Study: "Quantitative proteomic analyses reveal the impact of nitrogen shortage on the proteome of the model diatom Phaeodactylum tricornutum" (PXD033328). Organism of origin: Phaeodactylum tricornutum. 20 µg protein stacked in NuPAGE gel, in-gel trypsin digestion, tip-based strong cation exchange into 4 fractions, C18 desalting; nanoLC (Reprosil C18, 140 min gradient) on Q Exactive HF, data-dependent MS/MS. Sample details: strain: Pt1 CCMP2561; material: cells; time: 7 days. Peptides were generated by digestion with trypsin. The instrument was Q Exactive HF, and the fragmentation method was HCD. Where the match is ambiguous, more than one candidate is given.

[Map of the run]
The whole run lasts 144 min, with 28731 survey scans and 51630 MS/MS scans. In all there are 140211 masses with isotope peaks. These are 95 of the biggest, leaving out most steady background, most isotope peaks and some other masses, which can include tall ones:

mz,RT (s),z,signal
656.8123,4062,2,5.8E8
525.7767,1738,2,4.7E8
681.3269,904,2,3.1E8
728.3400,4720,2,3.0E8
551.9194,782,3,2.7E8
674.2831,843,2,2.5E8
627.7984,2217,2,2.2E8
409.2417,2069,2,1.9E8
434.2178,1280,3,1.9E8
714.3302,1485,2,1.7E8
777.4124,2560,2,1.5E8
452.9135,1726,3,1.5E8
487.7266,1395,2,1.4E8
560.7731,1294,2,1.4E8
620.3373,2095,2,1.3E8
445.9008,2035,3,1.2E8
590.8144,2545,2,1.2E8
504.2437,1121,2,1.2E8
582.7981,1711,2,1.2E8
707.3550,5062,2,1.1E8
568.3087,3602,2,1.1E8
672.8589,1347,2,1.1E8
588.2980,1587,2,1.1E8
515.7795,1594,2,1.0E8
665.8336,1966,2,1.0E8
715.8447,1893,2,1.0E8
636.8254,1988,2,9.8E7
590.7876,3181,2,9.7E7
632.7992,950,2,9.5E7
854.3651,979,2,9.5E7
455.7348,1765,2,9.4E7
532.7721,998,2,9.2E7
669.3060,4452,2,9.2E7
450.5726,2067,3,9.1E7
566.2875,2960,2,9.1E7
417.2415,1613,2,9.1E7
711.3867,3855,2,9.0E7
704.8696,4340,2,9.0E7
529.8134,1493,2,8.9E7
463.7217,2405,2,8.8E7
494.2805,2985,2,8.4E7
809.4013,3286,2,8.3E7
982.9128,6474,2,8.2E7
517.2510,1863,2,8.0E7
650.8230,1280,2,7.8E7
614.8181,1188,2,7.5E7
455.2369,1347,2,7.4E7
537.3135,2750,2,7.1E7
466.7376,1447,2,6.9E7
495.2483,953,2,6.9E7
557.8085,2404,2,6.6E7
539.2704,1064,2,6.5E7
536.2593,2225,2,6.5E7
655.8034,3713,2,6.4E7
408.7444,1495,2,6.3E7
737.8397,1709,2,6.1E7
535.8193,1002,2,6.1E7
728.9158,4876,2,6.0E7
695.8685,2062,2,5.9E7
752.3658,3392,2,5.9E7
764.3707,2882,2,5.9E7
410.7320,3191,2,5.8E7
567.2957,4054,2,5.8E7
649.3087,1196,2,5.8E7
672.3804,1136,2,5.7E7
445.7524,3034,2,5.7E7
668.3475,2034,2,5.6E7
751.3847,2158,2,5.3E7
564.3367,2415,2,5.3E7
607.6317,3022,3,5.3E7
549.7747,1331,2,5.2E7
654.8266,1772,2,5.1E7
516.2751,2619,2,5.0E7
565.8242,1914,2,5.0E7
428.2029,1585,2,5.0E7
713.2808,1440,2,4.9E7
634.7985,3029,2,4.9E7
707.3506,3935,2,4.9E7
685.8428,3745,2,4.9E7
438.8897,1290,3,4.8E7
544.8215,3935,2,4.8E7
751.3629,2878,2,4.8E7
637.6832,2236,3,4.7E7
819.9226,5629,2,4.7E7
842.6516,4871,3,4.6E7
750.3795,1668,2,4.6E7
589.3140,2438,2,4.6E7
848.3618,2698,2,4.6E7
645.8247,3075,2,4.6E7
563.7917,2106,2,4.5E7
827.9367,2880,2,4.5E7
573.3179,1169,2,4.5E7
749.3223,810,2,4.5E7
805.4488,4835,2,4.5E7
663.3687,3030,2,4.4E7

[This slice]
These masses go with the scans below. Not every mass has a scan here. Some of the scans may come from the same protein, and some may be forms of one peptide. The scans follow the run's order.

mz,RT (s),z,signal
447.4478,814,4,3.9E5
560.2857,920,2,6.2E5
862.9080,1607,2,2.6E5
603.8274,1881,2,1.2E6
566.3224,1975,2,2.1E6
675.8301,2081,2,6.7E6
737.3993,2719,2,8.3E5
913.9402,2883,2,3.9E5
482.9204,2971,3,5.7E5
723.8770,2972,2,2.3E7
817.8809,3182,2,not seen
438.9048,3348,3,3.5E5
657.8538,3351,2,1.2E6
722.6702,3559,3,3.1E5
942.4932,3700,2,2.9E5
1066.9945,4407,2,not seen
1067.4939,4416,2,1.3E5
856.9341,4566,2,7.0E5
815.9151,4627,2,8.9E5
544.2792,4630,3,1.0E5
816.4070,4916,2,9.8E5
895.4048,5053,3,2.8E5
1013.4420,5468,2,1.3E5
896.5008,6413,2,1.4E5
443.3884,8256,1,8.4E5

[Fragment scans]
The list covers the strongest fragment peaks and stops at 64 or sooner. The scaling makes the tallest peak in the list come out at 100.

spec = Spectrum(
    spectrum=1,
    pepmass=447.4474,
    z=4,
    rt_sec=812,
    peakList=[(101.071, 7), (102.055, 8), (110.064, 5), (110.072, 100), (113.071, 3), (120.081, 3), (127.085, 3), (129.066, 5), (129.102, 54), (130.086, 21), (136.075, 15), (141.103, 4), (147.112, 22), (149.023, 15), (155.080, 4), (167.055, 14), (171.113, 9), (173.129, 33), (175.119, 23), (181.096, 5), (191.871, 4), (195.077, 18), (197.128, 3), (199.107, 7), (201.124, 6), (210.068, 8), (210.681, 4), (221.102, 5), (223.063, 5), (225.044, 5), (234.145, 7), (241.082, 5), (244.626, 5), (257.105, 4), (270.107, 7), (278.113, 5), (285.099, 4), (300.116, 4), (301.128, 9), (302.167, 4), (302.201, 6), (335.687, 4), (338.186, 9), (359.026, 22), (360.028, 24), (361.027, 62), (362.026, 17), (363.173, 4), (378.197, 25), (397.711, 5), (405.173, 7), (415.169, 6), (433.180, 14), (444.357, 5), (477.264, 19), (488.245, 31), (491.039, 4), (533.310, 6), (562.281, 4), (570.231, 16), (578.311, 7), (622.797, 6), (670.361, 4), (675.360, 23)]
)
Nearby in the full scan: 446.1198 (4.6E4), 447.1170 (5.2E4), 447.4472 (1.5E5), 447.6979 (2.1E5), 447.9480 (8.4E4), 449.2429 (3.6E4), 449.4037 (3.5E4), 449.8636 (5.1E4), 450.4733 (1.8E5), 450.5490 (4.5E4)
Annotation:
| m/z | ion |
|---|---|
| 147.112 | y1 |
| 234.145 | y2 |
| 378.197 | y4 |
| 477.264 | y5 |
| 578.311 | y6 |
| 675.360 | y7 |
| 338.186 | y7 2+ |
| 488.245 | y9 2+ |
| 622.797 | y12 2+ |
| 129.102 | y1-H2O |
| 130.086 | y1-NH3 |
| 397.711 | y8-H2O 2+ |
| 241.082 | b2-H2O |
| 102.055 | a1 |
| 270.107 | int PGD |
| 570.231 | int PGDYH |
| 110.072 | imm(H) |
| 136.075 | imm(Y) |
Possible peptides:
1. EEM(+15.99)HPGDYHPTVGSSK | 0.99
Source protein: DNA/RNA-binding protein Alba-like domain-containing protein (PTTT1_LOCUS23274, A0A8J9X415)

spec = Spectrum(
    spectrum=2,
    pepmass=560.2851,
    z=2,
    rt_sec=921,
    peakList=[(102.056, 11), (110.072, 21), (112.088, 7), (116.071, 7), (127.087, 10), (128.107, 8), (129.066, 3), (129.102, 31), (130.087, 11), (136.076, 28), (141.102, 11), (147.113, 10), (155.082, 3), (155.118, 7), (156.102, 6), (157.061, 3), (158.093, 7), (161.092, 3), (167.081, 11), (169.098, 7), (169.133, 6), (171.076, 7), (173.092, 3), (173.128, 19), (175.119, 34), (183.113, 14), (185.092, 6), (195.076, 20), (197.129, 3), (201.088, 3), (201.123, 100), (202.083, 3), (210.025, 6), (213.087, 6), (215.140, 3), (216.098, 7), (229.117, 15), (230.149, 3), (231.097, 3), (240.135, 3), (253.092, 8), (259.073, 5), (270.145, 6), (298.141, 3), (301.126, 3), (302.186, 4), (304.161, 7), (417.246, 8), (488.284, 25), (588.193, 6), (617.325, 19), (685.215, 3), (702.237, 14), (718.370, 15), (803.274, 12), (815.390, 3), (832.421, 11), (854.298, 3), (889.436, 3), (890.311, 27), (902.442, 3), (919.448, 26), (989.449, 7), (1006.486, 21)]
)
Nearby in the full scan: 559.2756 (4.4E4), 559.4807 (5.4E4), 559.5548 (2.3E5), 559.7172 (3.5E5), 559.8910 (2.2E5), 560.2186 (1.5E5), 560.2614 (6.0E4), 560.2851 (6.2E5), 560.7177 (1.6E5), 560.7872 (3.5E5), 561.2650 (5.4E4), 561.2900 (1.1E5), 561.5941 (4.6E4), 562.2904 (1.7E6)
Annotation:
| m/z | ion |
|---|---|
| 175.119 | y1 |
| 304.161 | y2 |
| 417.246 | y3 |
| 488.284 | y4 |
| 617.325 | y5 |
| 718.370 | y6 |
| 832.421 | y7 |
| 919.448 | y8 |
| 1006.486 | y9 |
| 201.123 | b2 |
| 158.093 | y1-NH3 |
| 815.390 | y7-NH3 |
| 989.449 | y9-NH3 |
| 183.113 | b2-H2O |
| 270.145 | b3-H2O |
| 173.128 | a2 |
| 173.092 | int EA-CO |
| 201.088 | int EA |
| 202.083 | int SN |
| 213.087 | int TE-H2O |
| 216.098 | int NT |
| 231.097 | int TE |
| 102.056 | imm(E) |
| 112.088 | imm(R-NH3) |
Possible peptides:
1. LSSNTEAIER | 0.99
Source protein: Protein kinase domain-containing protein (PHATRDRAFT_45008, B7FV98)

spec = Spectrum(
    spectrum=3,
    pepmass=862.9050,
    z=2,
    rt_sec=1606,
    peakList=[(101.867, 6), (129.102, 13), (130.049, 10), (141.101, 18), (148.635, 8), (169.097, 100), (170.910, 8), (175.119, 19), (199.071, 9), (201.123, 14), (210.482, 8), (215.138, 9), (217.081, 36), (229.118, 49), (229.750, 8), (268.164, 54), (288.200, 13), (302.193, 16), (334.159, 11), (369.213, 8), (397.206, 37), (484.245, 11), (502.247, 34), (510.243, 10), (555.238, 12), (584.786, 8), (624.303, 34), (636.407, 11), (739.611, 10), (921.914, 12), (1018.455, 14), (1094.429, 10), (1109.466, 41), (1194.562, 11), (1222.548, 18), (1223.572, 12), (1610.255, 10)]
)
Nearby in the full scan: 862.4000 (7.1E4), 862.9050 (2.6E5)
Annotation:
| m/z | ion |
|---|---|
| 334.159 | y3 |
| 502.247 | y5 |
| 215.138 | b2 |
| 624.303 | b6 |
| 1109.466 | b10 |
| 555.238 | b10 2+ |
| 1222.548 | b11 |
| 217.081 | y2-H2O |
| 484.245 | y5-H2O |
| 1194.562 | a11 |
| 268.164 | int PAV |
| 397.206 | int PAVE |
Possible peptides:
1. LTGQSHPNNC(+57.02)IPAVES isolated at M+1 | 0.85
2. other | 0.15
Source protein: 2-hydroxyacid dehydrogenase (PHATRDRAFT_bd1469, B7S4E4)

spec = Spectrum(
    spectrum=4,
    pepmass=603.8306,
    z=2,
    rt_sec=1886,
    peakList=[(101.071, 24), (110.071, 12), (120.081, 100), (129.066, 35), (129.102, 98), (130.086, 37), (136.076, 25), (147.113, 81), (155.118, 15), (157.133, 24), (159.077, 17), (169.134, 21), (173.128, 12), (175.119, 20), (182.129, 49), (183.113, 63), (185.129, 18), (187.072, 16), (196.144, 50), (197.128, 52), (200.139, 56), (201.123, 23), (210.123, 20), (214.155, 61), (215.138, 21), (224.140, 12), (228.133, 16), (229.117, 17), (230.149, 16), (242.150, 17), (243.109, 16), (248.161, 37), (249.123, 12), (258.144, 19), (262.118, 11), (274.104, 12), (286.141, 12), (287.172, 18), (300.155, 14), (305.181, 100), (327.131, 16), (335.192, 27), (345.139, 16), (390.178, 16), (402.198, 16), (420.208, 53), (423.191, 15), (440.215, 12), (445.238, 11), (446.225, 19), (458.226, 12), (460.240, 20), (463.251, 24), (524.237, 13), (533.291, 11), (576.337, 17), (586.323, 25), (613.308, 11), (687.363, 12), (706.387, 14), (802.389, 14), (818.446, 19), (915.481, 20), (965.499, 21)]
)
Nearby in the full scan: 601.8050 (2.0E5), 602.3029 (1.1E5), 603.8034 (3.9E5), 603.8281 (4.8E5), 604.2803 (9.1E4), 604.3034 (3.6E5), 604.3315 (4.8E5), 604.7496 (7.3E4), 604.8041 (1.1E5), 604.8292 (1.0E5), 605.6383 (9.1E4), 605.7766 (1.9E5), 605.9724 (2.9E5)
Annotation:
| m/z | ion |
|---|---|
| 147.113 | y1 |
| 248.161 | y2 |
| 335.192 | y3 |
| 463.251 | y4 |
| 576.337 | y5 |
| 818.446 | y7 |
| 965.499 | y8 |
| 242.150 | b2 |
| 129.102 | y1-H2O |
| 130.086 | y1-NH3 |
| 230.149 | y2-H2O |
| 445.238 | y4-H2O |
| 446.225 | y4-NH3 |
| 687.363 | y6-NH3 |
| 224.140 | b2-H2O |
| 613.308 | b5-H2O |
| 101.071 | a1 |
| 214.155 | a2 |
| 390.178 | int FNQ |
| 120.081 | imm(F) |
Possible peptides:
1. QIFNQIQSTK | 0.99
Source protein: ATP synthase subunit gamma, mitochondrial (PHATRDRAFT_18398, B7FTE2)

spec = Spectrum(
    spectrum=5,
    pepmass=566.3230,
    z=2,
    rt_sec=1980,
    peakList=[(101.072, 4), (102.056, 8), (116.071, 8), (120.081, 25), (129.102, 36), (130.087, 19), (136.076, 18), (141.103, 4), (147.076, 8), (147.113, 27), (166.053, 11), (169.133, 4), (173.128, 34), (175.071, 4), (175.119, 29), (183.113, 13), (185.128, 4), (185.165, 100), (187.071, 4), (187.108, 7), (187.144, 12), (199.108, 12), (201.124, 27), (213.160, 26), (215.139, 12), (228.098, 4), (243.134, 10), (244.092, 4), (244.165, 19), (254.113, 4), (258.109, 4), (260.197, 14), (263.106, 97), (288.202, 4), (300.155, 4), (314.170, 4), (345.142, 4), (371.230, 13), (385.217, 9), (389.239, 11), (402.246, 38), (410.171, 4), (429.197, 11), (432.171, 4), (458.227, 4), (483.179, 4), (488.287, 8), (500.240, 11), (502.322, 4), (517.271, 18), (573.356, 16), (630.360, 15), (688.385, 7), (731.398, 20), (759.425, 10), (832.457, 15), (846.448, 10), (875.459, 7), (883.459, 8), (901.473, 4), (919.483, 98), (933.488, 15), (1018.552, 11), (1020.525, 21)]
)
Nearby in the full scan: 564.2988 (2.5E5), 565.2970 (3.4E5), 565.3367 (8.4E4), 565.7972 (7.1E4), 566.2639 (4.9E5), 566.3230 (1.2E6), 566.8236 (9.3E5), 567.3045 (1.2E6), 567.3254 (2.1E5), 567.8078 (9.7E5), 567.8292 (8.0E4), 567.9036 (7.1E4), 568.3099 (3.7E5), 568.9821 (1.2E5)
Annotation:
| m/z | ion |
|---|---|
| 175.119 | y1 |
| 288.202 | y2 |
| 402.246 | y3 |
| 517.271 | y4 |
| 630.360 | y5 |
| 731.398 | y6 |
| 832.457 | y7 |
| 919.483 | y8 |
| 1018.552 | y9 |
| 213.160 | b2 |
| 385.217 | y3-NH3 |
| 500.240 | y4-NH3 |
| 901.473 | y8-H2O |
| 185.165 | a2 |
Possible peptides:
1. IVSTTIDNIR | 0.99
Source protein: 2-hydroxyacid dehydrogenase (PHATRDRAFT_bd1469, B7S4E4)
Likely also present: ISSSADALEIK [z=2] - y1 147.113, b2 201.124, y2 260.197, y3 389.239, y4 502.322, y6 688.385, y7 759.425, y9 933.488, y10 1020.525

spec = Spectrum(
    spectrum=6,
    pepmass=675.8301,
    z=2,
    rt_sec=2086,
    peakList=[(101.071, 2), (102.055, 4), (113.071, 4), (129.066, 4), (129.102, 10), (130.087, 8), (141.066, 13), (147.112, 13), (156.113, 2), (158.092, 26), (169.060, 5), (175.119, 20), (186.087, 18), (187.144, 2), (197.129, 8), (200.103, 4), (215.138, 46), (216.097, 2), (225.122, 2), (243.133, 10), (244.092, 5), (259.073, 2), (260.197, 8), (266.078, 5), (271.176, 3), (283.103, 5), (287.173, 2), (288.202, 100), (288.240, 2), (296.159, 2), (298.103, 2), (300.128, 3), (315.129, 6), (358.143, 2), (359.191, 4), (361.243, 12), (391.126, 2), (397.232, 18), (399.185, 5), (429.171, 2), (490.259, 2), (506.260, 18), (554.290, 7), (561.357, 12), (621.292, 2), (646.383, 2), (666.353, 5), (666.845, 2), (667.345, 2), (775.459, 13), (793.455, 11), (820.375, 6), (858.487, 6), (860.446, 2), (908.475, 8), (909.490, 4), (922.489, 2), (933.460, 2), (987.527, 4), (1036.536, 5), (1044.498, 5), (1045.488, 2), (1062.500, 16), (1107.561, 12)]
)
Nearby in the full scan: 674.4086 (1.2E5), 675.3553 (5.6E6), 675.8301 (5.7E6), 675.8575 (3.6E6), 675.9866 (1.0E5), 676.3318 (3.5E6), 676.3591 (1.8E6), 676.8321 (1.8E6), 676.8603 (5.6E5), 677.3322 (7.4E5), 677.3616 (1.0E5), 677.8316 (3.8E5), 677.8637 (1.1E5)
Annotation:
| m/z | ion |
|---|---|
| 147.112 | y1 |
| 260.197 | y2 |
| 361.243 | y3 |
| 561.357 | y5 |
| 775.459 | y7 |
| 922.489 | y8 |
| 186.087 | b2 |
| 300.128 | b3 |
| 429.171 | b4 |
| 129.102 | y1-H2O |
| 130.087 | y1-NH3 |
| 858.487 | y8-CH4SO |
| 987.527 | y9-CH4SO |
| 169.060 | b2-NH3 |
| 283.103 | b3-NH3 |
| 158.092 | a2 |
| 315.129 | int ANE |
| 391.126 | int NEM(+15.99) |
| 102.055 | imm(E) |
Possible peptides:
1. NANEM(+15.99)VDSLTLK | 0.99
Source protein: ATP synthase subunit gamma, mitochondrial (PHATRDRAFT_18398, B7FTE2)

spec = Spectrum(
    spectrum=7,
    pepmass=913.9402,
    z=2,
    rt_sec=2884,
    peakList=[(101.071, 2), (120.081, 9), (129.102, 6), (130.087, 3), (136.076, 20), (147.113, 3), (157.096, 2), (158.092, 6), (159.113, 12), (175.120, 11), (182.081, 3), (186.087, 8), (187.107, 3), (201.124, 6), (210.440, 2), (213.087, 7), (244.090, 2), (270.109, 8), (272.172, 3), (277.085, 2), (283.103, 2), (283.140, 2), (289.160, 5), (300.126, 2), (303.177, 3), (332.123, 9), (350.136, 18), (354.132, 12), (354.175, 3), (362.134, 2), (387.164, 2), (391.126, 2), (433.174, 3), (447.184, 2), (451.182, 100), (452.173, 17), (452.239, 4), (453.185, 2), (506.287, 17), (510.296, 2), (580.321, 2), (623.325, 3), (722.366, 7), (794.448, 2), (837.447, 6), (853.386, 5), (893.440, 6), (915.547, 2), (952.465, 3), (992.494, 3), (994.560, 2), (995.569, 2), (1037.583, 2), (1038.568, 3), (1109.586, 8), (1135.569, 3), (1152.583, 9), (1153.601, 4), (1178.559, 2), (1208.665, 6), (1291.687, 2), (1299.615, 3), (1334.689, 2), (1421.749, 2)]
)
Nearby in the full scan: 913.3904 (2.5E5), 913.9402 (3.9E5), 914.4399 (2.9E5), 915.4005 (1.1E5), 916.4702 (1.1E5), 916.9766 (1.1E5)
Relative to scan 6, the neutral mass is about 476.22 Da heavier. The peaks in common include that scan's b2 and b3. Moved by the same mass: scan 6's y1 to 623.325 (y4 here), y3 to 837.447 (y6 here), y5 to 1037.583 (y8 here).
Annotation:
| m/z | ion |
|---|---|
| 175.120 | y1 |
| 289.160 | y2 |
| 623.325 | y4 |
| 837.447 | y6 |
| 1037.583 | y8 |
| 1152.583 | y9 |
| 186.087 | b2 |
| 300.126 | b3 |
| 1135.569 | y9-NH3 |
| 283.103 | b3-NH3 |
| 158.092 | a2 |
| 136.076 | imm(Y) |
Possible peptides:
1. NANEM(+15.99)VDSLTLK(+43.01)YNR | 0.55
2. other | 0.45
Source protein: ATP synthase subunit gamma, mitochondrial (PHATRDRAFT_18398, B7FTE2), if the peptide is right

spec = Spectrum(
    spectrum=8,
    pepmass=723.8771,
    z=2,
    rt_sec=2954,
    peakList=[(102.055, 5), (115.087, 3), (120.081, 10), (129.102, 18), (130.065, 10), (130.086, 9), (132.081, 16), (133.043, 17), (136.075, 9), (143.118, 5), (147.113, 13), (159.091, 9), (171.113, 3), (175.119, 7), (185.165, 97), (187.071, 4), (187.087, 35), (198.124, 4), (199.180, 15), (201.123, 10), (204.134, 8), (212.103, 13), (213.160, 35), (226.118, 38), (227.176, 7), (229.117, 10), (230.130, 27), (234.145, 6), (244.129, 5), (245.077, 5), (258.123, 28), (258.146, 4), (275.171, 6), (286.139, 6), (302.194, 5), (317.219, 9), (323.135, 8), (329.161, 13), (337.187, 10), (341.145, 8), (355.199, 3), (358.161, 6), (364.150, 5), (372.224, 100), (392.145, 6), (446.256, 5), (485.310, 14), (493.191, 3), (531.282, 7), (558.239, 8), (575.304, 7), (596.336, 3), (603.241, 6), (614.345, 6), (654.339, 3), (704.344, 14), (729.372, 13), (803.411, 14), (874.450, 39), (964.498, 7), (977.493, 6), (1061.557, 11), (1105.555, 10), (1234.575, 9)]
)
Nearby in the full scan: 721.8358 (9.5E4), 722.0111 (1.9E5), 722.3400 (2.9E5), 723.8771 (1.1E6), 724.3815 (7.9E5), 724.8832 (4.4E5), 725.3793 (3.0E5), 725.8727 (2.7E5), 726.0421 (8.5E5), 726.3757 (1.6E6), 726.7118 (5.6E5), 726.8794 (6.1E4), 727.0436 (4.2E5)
Annotation:
| m/z | ion |
|---|---|
| 147.113 | y1 |
| 275.171 | y2 |
| 372.224 | y3 |
| 485.310 | y4 |
| 614.345 | y5 |
| 729.372 | y6 |
| 977.493 | y8 |
| 1105.555 | y10 |
| 213.160 | b2 |
| 129.102 | y1-H2O |
| 130.086 | y1-NH3 |
| 258.146 | y2-NH3 |
| 355.199 | y3-NH3 |
| 596.336 | y5-H2O |
| 185.165 | a2 |
| 286.139 | int VEG |
| 358.161 | int DEL |
| 364.150 | int TFD |
| 392.145 | int FDE |
| 493.191 | int TFDE |
| 102.055 | imm(E) |
| 120.081 | imm(F) |
Possible peptides:
1. LVEGATFDELPQK | 0.99
Source protein: ATP synthase subunit gamma, mitochondrial (PHATRDRAFT_18398, B7FTE2)

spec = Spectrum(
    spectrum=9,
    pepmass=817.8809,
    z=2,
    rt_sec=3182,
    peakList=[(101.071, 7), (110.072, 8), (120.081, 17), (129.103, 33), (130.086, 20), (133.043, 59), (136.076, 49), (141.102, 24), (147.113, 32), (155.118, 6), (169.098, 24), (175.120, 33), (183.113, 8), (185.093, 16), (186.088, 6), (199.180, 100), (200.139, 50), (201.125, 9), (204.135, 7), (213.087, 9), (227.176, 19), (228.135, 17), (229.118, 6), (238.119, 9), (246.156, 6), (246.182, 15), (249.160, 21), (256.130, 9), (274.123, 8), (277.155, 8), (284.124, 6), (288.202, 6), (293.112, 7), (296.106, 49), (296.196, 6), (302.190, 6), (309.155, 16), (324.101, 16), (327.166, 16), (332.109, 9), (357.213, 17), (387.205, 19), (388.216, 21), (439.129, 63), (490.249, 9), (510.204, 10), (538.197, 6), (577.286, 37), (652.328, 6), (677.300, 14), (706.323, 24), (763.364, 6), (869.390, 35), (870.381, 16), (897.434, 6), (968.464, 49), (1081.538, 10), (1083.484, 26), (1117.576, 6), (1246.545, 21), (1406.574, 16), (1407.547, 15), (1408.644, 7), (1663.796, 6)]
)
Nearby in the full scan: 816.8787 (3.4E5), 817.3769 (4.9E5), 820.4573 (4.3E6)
Annotation:
| m/z | ion |
|---|---|
| 147.113 | y1 |
| 246.182 | y2 |
| 490.249 | y4 |
| 577.286 | y5 |
| 706.323 | y6 |
| 869.390 | y7 |
| 968.464 | y8 |
| 1083.484 | y9 |
| 1246.545 | y10 |
| 1406.574 | y11 |
| 227.176 | b2 |
| 387.205 | b3 |
| 129.103 | y1-H2O |
| 130.086 | y1-NH3 |
| 357.213 | y3-H2O |
| 199.180 | a2 |
| 332.109 | int ESD |
| 439.129 | int C(+57.02)YD |
| 538.197 | int C(+57.02)YDV |
| 133.043 | imm(C(cam)) |
| 136.076 | imm(Y) |
Possible peptides:
1. LIC(+57.02)YDVYESDEVK isolated at M+2 | 0.99
Source protein: 2-hydroxyacid dehydrogenase (PHATRDRAFT_bd1469, B7S4E4)

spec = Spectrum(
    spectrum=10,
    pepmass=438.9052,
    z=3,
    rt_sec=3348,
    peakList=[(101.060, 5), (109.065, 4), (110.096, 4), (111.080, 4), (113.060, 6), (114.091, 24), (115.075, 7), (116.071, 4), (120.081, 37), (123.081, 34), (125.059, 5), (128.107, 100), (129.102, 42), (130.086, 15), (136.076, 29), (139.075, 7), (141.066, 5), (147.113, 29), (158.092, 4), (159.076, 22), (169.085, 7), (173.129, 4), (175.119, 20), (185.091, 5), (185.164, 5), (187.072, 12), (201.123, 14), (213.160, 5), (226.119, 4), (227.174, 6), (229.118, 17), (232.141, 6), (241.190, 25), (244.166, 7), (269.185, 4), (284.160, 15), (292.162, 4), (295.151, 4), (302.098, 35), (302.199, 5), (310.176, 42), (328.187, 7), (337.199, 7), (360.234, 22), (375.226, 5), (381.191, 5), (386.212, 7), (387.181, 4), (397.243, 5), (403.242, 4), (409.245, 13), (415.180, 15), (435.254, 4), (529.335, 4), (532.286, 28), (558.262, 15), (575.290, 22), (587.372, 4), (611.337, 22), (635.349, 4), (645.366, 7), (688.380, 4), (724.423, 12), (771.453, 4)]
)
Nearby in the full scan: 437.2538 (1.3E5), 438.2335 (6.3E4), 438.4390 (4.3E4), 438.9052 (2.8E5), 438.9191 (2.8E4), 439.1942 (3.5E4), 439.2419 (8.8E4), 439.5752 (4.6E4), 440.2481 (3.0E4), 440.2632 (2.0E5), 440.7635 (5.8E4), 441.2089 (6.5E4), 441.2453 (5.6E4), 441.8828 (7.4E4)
Annotation:
| m/z | ion |
|---|---|
| 175.119 | y1 |
| 232.141 | y2 |
| 403.242 | y3 |
| 575.290 | y5 |
| 688.380 | y6 |
| 187.072 | b2 |
| 302.098 | b3 |
| 415.180 | b4 |
| 158.092 | y1-NH3 |
| 386.212 | y3-NH3 |
| 558.262 | y5-NH3 |
| 159.076 | a2 |
Possible peptides:
1. DADIVLIGDK(+43.01)GR | 0.90
Source protein: ATP synthase subunit gamma, mitochondrial (PHATRDRAFT_18398, B7FTE2)

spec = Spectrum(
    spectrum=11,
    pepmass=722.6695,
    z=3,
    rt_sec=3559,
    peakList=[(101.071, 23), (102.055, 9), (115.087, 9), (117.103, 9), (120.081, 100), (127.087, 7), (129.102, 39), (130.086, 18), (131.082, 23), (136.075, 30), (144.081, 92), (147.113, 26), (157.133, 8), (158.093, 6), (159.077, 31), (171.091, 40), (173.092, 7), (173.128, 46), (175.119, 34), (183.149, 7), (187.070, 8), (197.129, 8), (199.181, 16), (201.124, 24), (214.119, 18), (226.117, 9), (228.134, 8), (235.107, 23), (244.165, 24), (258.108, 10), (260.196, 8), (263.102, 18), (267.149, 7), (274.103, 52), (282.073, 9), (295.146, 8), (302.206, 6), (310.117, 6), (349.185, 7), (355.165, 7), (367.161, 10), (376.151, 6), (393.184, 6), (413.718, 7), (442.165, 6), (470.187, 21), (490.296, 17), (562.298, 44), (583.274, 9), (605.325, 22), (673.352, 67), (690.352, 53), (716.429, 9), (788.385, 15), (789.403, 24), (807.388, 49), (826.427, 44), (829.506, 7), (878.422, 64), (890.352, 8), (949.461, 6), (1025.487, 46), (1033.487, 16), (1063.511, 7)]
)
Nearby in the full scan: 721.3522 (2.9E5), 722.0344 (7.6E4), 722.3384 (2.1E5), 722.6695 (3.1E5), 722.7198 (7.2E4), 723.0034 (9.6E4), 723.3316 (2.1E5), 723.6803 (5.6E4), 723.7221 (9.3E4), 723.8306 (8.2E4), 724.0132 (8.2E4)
Annotation: no assignments
Possible peptides: no reliable match

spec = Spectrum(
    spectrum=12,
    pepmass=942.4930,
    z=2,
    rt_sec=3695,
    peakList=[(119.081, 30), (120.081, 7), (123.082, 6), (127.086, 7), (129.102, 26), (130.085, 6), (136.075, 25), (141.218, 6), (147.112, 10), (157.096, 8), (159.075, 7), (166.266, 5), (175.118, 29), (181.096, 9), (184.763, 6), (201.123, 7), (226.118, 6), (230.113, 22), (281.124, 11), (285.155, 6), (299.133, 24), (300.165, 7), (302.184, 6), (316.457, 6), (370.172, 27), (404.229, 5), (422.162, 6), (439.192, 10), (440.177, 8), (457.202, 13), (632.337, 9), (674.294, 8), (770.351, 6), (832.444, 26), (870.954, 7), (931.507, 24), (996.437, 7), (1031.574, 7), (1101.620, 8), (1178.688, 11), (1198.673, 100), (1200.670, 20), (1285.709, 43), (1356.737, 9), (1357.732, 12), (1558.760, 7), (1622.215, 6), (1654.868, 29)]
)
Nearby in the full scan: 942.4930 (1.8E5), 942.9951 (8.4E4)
Annotation:
| m/z | ion |
|---|---|
| 175.118 | y1 |
| 632.337 | y5 |
| 832.444 | y7 |
| 931.507 | y8 |
| 1101.620 | y10 |
| 1198.673 | y11 |
| 1285.709 | y12 |
| 1356.737 | y13 |
| 1654.868 | y16 |
| 230.113 | b2 |
| 159.075 | int AS |
| 201.123 | int SL |
| 226.118 | int QP |
| 281.124 | int PSN-H2O |
| 299.133 | int PSN |
| 370.172 | int PSNA |
| 457.202 | int PSNAS |
| 1357.732 | y13 isotope |
Possible peptides:
1. TQPSNASPAVVSLSELQR | 0.99
Source protein: Protein kinase domain-containing protein (PHATRDRAFT_45008, B7FV98)

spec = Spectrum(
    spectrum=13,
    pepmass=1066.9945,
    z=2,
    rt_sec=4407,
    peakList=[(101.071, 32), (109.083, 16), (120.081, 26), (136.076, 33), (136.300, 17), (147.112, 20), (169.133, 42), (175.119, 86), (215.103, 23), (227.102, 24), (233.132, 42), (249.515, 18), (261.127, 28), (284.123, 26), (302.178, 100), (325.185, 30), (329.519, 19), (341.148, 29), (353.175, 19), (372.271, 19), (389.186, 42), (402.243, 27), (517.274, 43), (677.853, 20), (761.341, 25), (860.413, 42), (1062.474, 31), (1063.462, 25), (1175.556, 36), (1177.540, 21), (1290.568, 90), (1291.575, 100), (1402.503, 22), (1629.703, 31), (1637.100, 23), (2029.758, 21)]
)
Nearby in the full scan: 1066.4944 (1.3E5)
Annotation:
| m/z | ion |
|---|---|
| 175.119 | y1 |
| 402.243 | y3 |
| 517.274 | y4 |
| 761.341 | y6 |
| 860.413 | y7 |
| 1062.474 | y9 |
| 1175.556 | y10 |
| 261.127 | b2 |
| 389.186 | b3 |
| 325.185 | b3-CH4SO |
| 233.132 | a2 |
| 284.123 | int GPE |
| 341.148 | int GGPE |
| 101.071 | imm(Q) |
Possible peptides:
1. M(+15.99)LQGGPEIDLSDVEDDNLR isolated at M+1 | 0.99
Source protein: Protein kinase domain-containing protein (PHATRDRAFT_45008, B7FV98)

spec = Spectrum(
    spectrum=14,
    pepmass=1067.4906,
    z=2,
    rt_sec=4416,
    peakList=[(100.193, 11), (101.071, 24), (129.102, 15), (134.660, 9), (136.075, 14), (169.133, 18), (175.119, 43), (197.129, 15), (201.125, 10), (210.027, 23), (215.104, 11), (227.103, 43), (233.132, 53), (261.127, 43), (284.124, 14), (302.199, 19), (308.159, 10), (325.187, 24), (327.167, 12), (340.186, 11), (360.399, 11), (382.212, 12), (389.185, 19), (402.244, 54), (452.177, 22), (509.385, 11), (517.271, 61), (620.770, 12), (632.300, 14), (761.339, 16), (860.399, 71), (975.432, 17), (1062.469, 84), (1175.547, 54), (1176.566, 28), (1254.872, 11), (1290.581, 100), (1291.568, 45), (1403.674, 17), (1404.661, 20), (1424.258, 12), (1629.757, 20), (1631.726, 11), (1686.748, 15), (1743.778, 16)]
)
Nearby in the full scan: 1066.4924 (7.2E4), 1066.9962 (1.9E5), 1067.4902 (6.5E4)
Annotation:
| m/z | ion |
|---|---|
| 175.119 | y1 |
| 402.244 | y3 |
| 517.271 | y4 |
| 632.300 | y5 |
| 761.339 | y6 |
| 860.399 | y7 |
| 975.432 | y8 |
| 1062.469 | y9 |
| 1175.547 | y10 |
| 1290.581 | y11 |
| 1403.674 | y12 |
| 1629.757 | y14 |
| 1743.778 | y16 |
| 261.127 | b2 |
| 389.185 | b3 |
| 197.129 | b2-CH4SO |
| 325.187 | b3-CH4SO |
| 233.132 | a2 |
| 201.125 | int LS |
| 215.104 | int DV |
| 227.103 | int PE |
| 284.124 | int GPE |
| 340.186 | int PEI |
| 101.071 | imm(Q) |
Possible peptides:
1. M(+15.99)LQGGPEIDLSDVEDDNLR isolated at M+2 | 0.98
Source protein: Protein kinase domain-containing protein (PHATRDRAFT_45008, B7FV98)

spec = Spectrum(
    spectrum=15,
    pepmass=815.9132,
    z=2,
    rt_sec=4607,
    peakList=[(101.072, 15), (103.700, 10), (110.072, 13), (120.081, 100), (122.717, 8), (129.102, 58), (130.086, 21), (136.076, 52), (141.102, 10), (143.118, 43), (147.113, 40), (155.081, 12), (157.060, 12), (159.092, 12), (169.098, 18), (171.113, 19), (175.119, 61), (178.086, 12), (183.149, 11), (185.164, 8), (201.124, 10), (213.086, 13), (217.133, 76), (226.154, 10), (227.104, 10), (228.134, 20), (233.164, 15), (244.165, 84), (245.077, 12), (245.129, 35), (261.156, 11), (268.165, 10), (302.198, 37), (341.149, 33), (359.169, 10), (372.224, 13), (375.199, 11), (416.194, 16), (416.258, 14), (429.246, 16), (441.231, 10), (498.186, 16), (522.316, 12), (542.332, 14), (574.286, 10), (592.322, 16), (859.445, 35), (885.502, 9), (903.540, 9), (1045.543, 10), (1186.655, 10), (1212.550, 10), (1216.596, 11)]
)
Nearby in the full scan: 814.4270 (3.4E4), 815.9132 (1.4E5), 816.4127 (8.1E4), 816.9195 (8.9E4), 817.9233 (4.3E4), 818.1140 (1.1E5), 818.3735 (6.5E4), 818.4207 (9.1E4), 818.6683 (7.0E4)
Annotation:
| m/z | ion |
|---|---|
| 147.113 | y1 |
| 244.165 | y2 |
| 372.224 | y4 |
| 429.246 | y5 |
| 542.332 | y6 |
| 859.445 | y9 |
| 1216.596 | y12 |
| 171.113 | b2 |
| 268.165 | b3 |
| 129.102 | y1-H2O |
| 130.086 | y1-NH3 |
| 226.154 | y2-H2O |
| 143.118 | a2 |
| 228.134 | int LGG |
| 359.169 | int PFN |
| 416.194 | int PFNG |
| 120.081 | imm(F) |
| 159.092 | imm(W) |
Possible peptides:
1. AVPFNGWTSELGGAPK | 0.99
Source protein: ATP synthase subunit gamma, mitochondrial (PHATRDRAFT_18398, B7FTE2)

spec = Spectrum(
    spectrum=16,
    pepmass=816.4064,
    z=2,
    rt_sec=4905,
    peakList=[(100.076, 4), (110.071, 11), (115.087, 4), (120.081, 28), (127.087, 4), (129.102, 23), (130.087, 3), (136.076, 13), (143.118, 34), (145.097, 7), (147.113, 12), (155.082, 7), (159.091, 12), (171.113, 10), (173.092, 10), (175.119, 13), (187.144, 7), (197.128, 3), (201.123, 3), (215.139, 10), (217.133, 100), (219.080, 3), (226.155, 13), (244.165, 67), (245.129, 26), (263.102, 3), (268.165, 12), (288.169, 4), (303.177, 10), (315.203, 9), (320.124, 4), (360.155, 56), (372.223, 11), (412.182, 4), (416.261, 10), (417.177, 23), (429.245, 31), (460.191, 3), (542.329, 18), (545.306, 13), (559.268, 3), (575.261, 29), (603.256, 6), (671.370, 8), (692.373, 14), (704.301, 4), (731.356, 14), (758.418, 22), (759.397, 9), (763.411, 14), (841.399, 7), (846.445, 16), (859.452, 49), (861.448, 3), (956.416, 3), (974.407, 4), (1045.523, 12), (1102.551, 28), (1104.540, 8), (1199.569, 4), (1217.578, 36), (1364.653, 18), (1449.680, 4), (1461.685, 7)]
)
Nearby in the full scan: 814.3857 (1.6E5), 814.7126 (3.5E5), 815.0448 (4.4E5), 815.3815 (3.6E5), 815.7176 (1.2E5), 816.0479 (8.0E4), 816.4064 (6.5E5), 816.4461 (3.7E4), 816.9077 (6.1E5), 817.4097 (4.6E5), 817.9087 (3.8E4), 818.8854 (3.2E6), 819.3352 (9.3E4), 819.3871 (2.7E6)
Against scan 15, this peptide measures about 0.99 Da heavier. Recurring here: that scan's b2, b3, y1, y2, y4, y5, y6 and y9. Shifted by that mass: scan 15's y12 to 1217.578.
Annotation:
| m/z | ion |
|---|---|
| 147.113 | y1 |
| 244.165 | y2 |
| 315.203 | y3 |
| 372.223 | y4 |
| 429.245 | y5 |
| 542.329 | y6 |
| 671.370 | y7 |
| 859.452 | y9 |
| 1045.523 | y10 |
| 1102.551 | y11 |
| 1217.578 | y12 |
| 1364.653 | y13 |
| 1461.685 | y14 |
| 731.356 | y14 2+ |
| 171.113 | b2 |
| 268.165 | b3 |
| 129.102 | y1-H2O |
| 130.087 | y1-NH3 |
| 226.155 | y2-H2O |
| 1199.569 | y12-H2O |
| 143.118 | a2 |
| 197.128 | int VP |
| 217.133 | int PF-CO |
| 245.129 | int PF |
| 263.102 | int FN(+0.98) |
| 320.124 | int FN(+0.98)G |
| 360.155 | int PFN(+0.98) |
| 417.177 | int PFN(+0.98)G |
| 603.256 | int PFN(+0.98)GW |
| 704.301 | int PFN(+0.98)GWT |
| 120.081 | imm(F) |
| 159.091 | imm(W) |
Possible peptides:
1. AVPFN(+0.98)GWTSELGGAPK | 0.99
Source protein: ATP synthase subunit gamma, mitochondrial (PHATRDRAFT_18398, B7FTE2)

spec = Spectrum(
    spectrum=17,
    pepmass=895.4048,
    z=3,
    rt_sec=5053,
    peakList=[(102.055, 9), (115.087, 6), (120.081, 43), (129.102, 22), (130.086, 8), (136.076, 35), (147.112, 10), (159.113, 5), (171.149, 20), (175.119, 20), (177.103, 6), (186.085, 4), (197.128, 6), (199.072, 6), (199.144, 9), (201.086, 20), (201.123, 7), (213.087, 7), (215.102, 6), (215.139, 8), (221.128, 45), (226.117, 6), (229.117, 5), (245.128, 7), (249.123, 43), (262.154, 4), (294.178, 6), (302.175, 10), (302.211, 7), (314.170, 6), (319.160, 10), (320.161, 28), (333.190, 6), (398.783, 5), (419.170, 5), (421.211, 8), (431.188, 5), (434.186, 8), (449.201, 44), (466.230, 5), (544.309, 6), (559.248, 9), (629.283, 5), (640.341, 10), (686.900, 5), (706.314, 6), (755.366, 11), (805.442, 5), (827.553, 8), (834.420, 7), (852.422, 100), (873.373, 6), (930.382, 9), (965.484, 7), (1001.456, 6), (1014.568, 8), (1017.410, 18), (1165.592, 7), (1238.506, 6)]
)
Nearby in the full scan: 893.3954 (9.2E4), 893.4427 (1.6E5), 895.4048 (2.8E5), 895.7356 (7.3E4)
Annotation:
| m/z | ion |
|---|---|
| 147.112 | y1 |
| 319.160 | y3 |
| 434.186 | y4 |
| 930.382 | y8 |
| 1017.410 | y9 |
| 199.144 | b2 |
| 544.309 | b5 |
| 129.102 | y1-H2O |
| 130.086 | y1-NH3 |
| 171.149 | a2 |
| 102.055 | imm(E) |
| 120.081 | imm(F) |
| 136.076 | imm(Y) |
Possible peptides:
1. VVTPFVTM(+15.99)SETEESLSGYEFDGDK isolated at M+1 | 0.90
Source protein: ATP synthase subunit gamma, mitochondrial (PHATRDRAFT_18398, B7FTE2)

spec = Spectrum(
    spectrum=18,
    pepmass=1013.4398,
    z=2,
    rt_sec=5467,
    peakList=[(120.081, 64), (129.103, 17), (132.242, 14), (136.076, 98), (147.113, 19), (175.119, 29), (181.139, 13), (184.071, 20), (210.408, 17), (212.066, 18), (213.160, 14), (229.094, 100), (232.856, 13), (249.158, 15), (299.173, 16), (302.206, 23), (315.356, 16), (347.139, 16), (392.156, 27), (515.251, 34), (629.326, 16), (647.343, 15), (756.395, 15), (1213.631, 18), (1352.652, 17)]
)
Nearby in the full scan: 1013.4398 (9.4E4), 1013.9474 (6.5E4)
Annotation: no assignments
Possible peptides: none found

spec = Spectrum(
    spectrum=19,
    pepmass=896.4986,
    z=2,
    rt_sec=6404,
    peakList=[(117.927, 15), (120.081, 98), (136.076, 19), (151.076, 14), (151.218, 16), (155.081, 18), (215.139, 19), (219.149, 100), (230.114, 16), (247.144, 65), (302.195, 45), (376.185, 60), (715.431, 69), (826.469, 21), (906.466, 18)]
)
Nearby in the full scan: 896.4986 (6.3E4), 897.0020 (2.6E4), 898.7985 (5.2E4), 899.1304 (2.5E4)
Annotation:
| m/z | ion |
|---|---|
| 715.431 | y7 |
| 247.144 | b2 |
| 376.185 | b3 |
| 826.469 | y8-NH3 |
| 219.149 | a2 |
| 215.139 | int IT |
| 120.081 | imm(F) |
Possible peptides:
1. FVELVDFVQPASVITK | 0.60
2. other | 0.40
Source protein: Protein kinase domain-containing protein (PHATRDRAFT_45008, B7FV98), if the peptide is right

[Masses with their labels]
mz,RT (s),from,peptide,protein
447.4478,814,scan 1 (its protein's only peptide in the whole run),EEM(+15.99)HPGDYHPTVGSSK,DNA/RNA-binding protein Alba-like domain-containing protein (A0A8J9X415) (rests on one peptide)
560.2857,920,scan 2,LSSNTEAIER,Protein kinase domain-containing protein (B7FV98)
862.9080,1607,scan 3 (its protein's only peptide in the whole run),LTGQSHPNNC(+57.02)IPAVES isolated at M+1,2-hydroxyacid dehydrogenase (B7S4E4) (rests on one peptide)
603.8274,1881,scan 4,QIFNQIQSTK,"ATP synthase subunit gamma, mitochondrial (B7FTE2)"
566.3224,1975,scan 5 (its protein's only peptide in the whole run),IVSTTIDNIR,2-hydroxyacid dehydrogenase (B7S4E4) (rests on one peptide)
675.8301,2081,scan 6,NANEM(+15.99)VDSLTLK,"ATP synthase subunit gamma, mitochondrial (B7FTE2)"
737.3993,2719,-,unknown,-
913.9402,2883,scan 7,NANEM(+15.99)VDSLTLK(+43.01)YNR (uncertain),"ATP synthase subunit gamma, mitochondrial (B7FTE2), if the peptide is right"
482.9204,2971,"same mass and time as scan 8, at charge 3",LVEGATFDELPQK,"ATP synthase subunit gamma, mitochondrial (B7FTE2)"
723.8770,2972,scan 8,LVEGATFDELPQK,"ATP synthase subunit gamma, mitochondrial (B7FTE2)"
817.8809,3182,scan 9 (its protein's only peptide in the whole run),LIC(+57.02)YDVYESDEVK isolated at M+2,2-hydroxyacid dehydrogenase (B7S4E4) (rests on one peptide)
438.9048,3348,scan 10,DADIVLIGDK(+43.01)GR,"ATP synthase subunit gamma, mitochondrial (B7FTE2)"
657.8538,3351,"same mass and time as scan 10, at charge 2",DADIVLIGDK(+43.01)GR,"ATP synthase subunit gamma, mitochondrial (B7FTE2)"
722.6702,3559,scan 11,unknown,-
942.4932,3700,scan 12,TQPSNASPAVVSLSELQR,Protein kinase domain-containing protein (B7FV98)
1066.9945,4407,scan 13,M(+15.99)LQGGPEIDLSDVEDDNLR isolated at M+1,Protein kinase domain-containing protein (B7FV98)
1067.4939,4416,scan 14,M(+15.99)LQGGPEIDLSDVEDDNLR isolated at M+2,Protein kinase domain-containing protein (B7FV98)
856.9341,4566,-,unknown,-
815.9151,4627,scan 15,AVPFNGWTSELGGAPK,"ATP synthase subunit gamma, mitochondrial (B7FTE2)"
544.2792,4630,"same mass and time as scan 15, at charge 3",AVPFNGWTSELGGAPK,"ATP synthase subunit gamma, mitochondrial (B7FTE2)"
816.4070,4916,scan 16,AVPFN(+0.98)GWTSELGGAPK,"ATP synthase subunit gamma, mitochondrial (B7FTE2)"
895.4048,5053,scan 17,VVTPFVTM(+15.99)SETEESLSGYEFDGDK isolated at M+1,"ATP synthase subunit gamma, mitochondrial (B7FTE2)"
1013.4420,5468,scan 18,unknown,-
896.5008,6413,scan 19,FVELVDFVQPASVITK (uncertain),"Protein kinase domain-containing protein (B7FV98), if the peptide is right"
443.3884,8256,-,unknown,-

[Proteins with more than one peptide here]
- Scans 2, 12, 13 and 14: 3 peptides of Protein kinase domain-containing protein (PHATRDRAFT_45008, B7FV98). These scans cover residues 166-183, 240-249 and 426-444 of its 480 residues. Scan 19 may belong here too.
- Scans 3, 5 and 9: 3 peptides of 2-hydroxyacid dehydrogenase (PHATRDRAFT_bd1469, B7S4E4). These scans cover residues 145-157, 282-291 and 298-313 of its 313 residues.
- Scans 4, 6, 8, 10, 15, 16 and 17: 6 peptides of ATP synthase subunit gamma, mitochondrial (PHATRDRAFT_18398, B7FTE2). These scans cover residues 28-37, 64-92, 129-140, 205-228 and 269-280 of its 305 residues. Scan 7 may belong here too.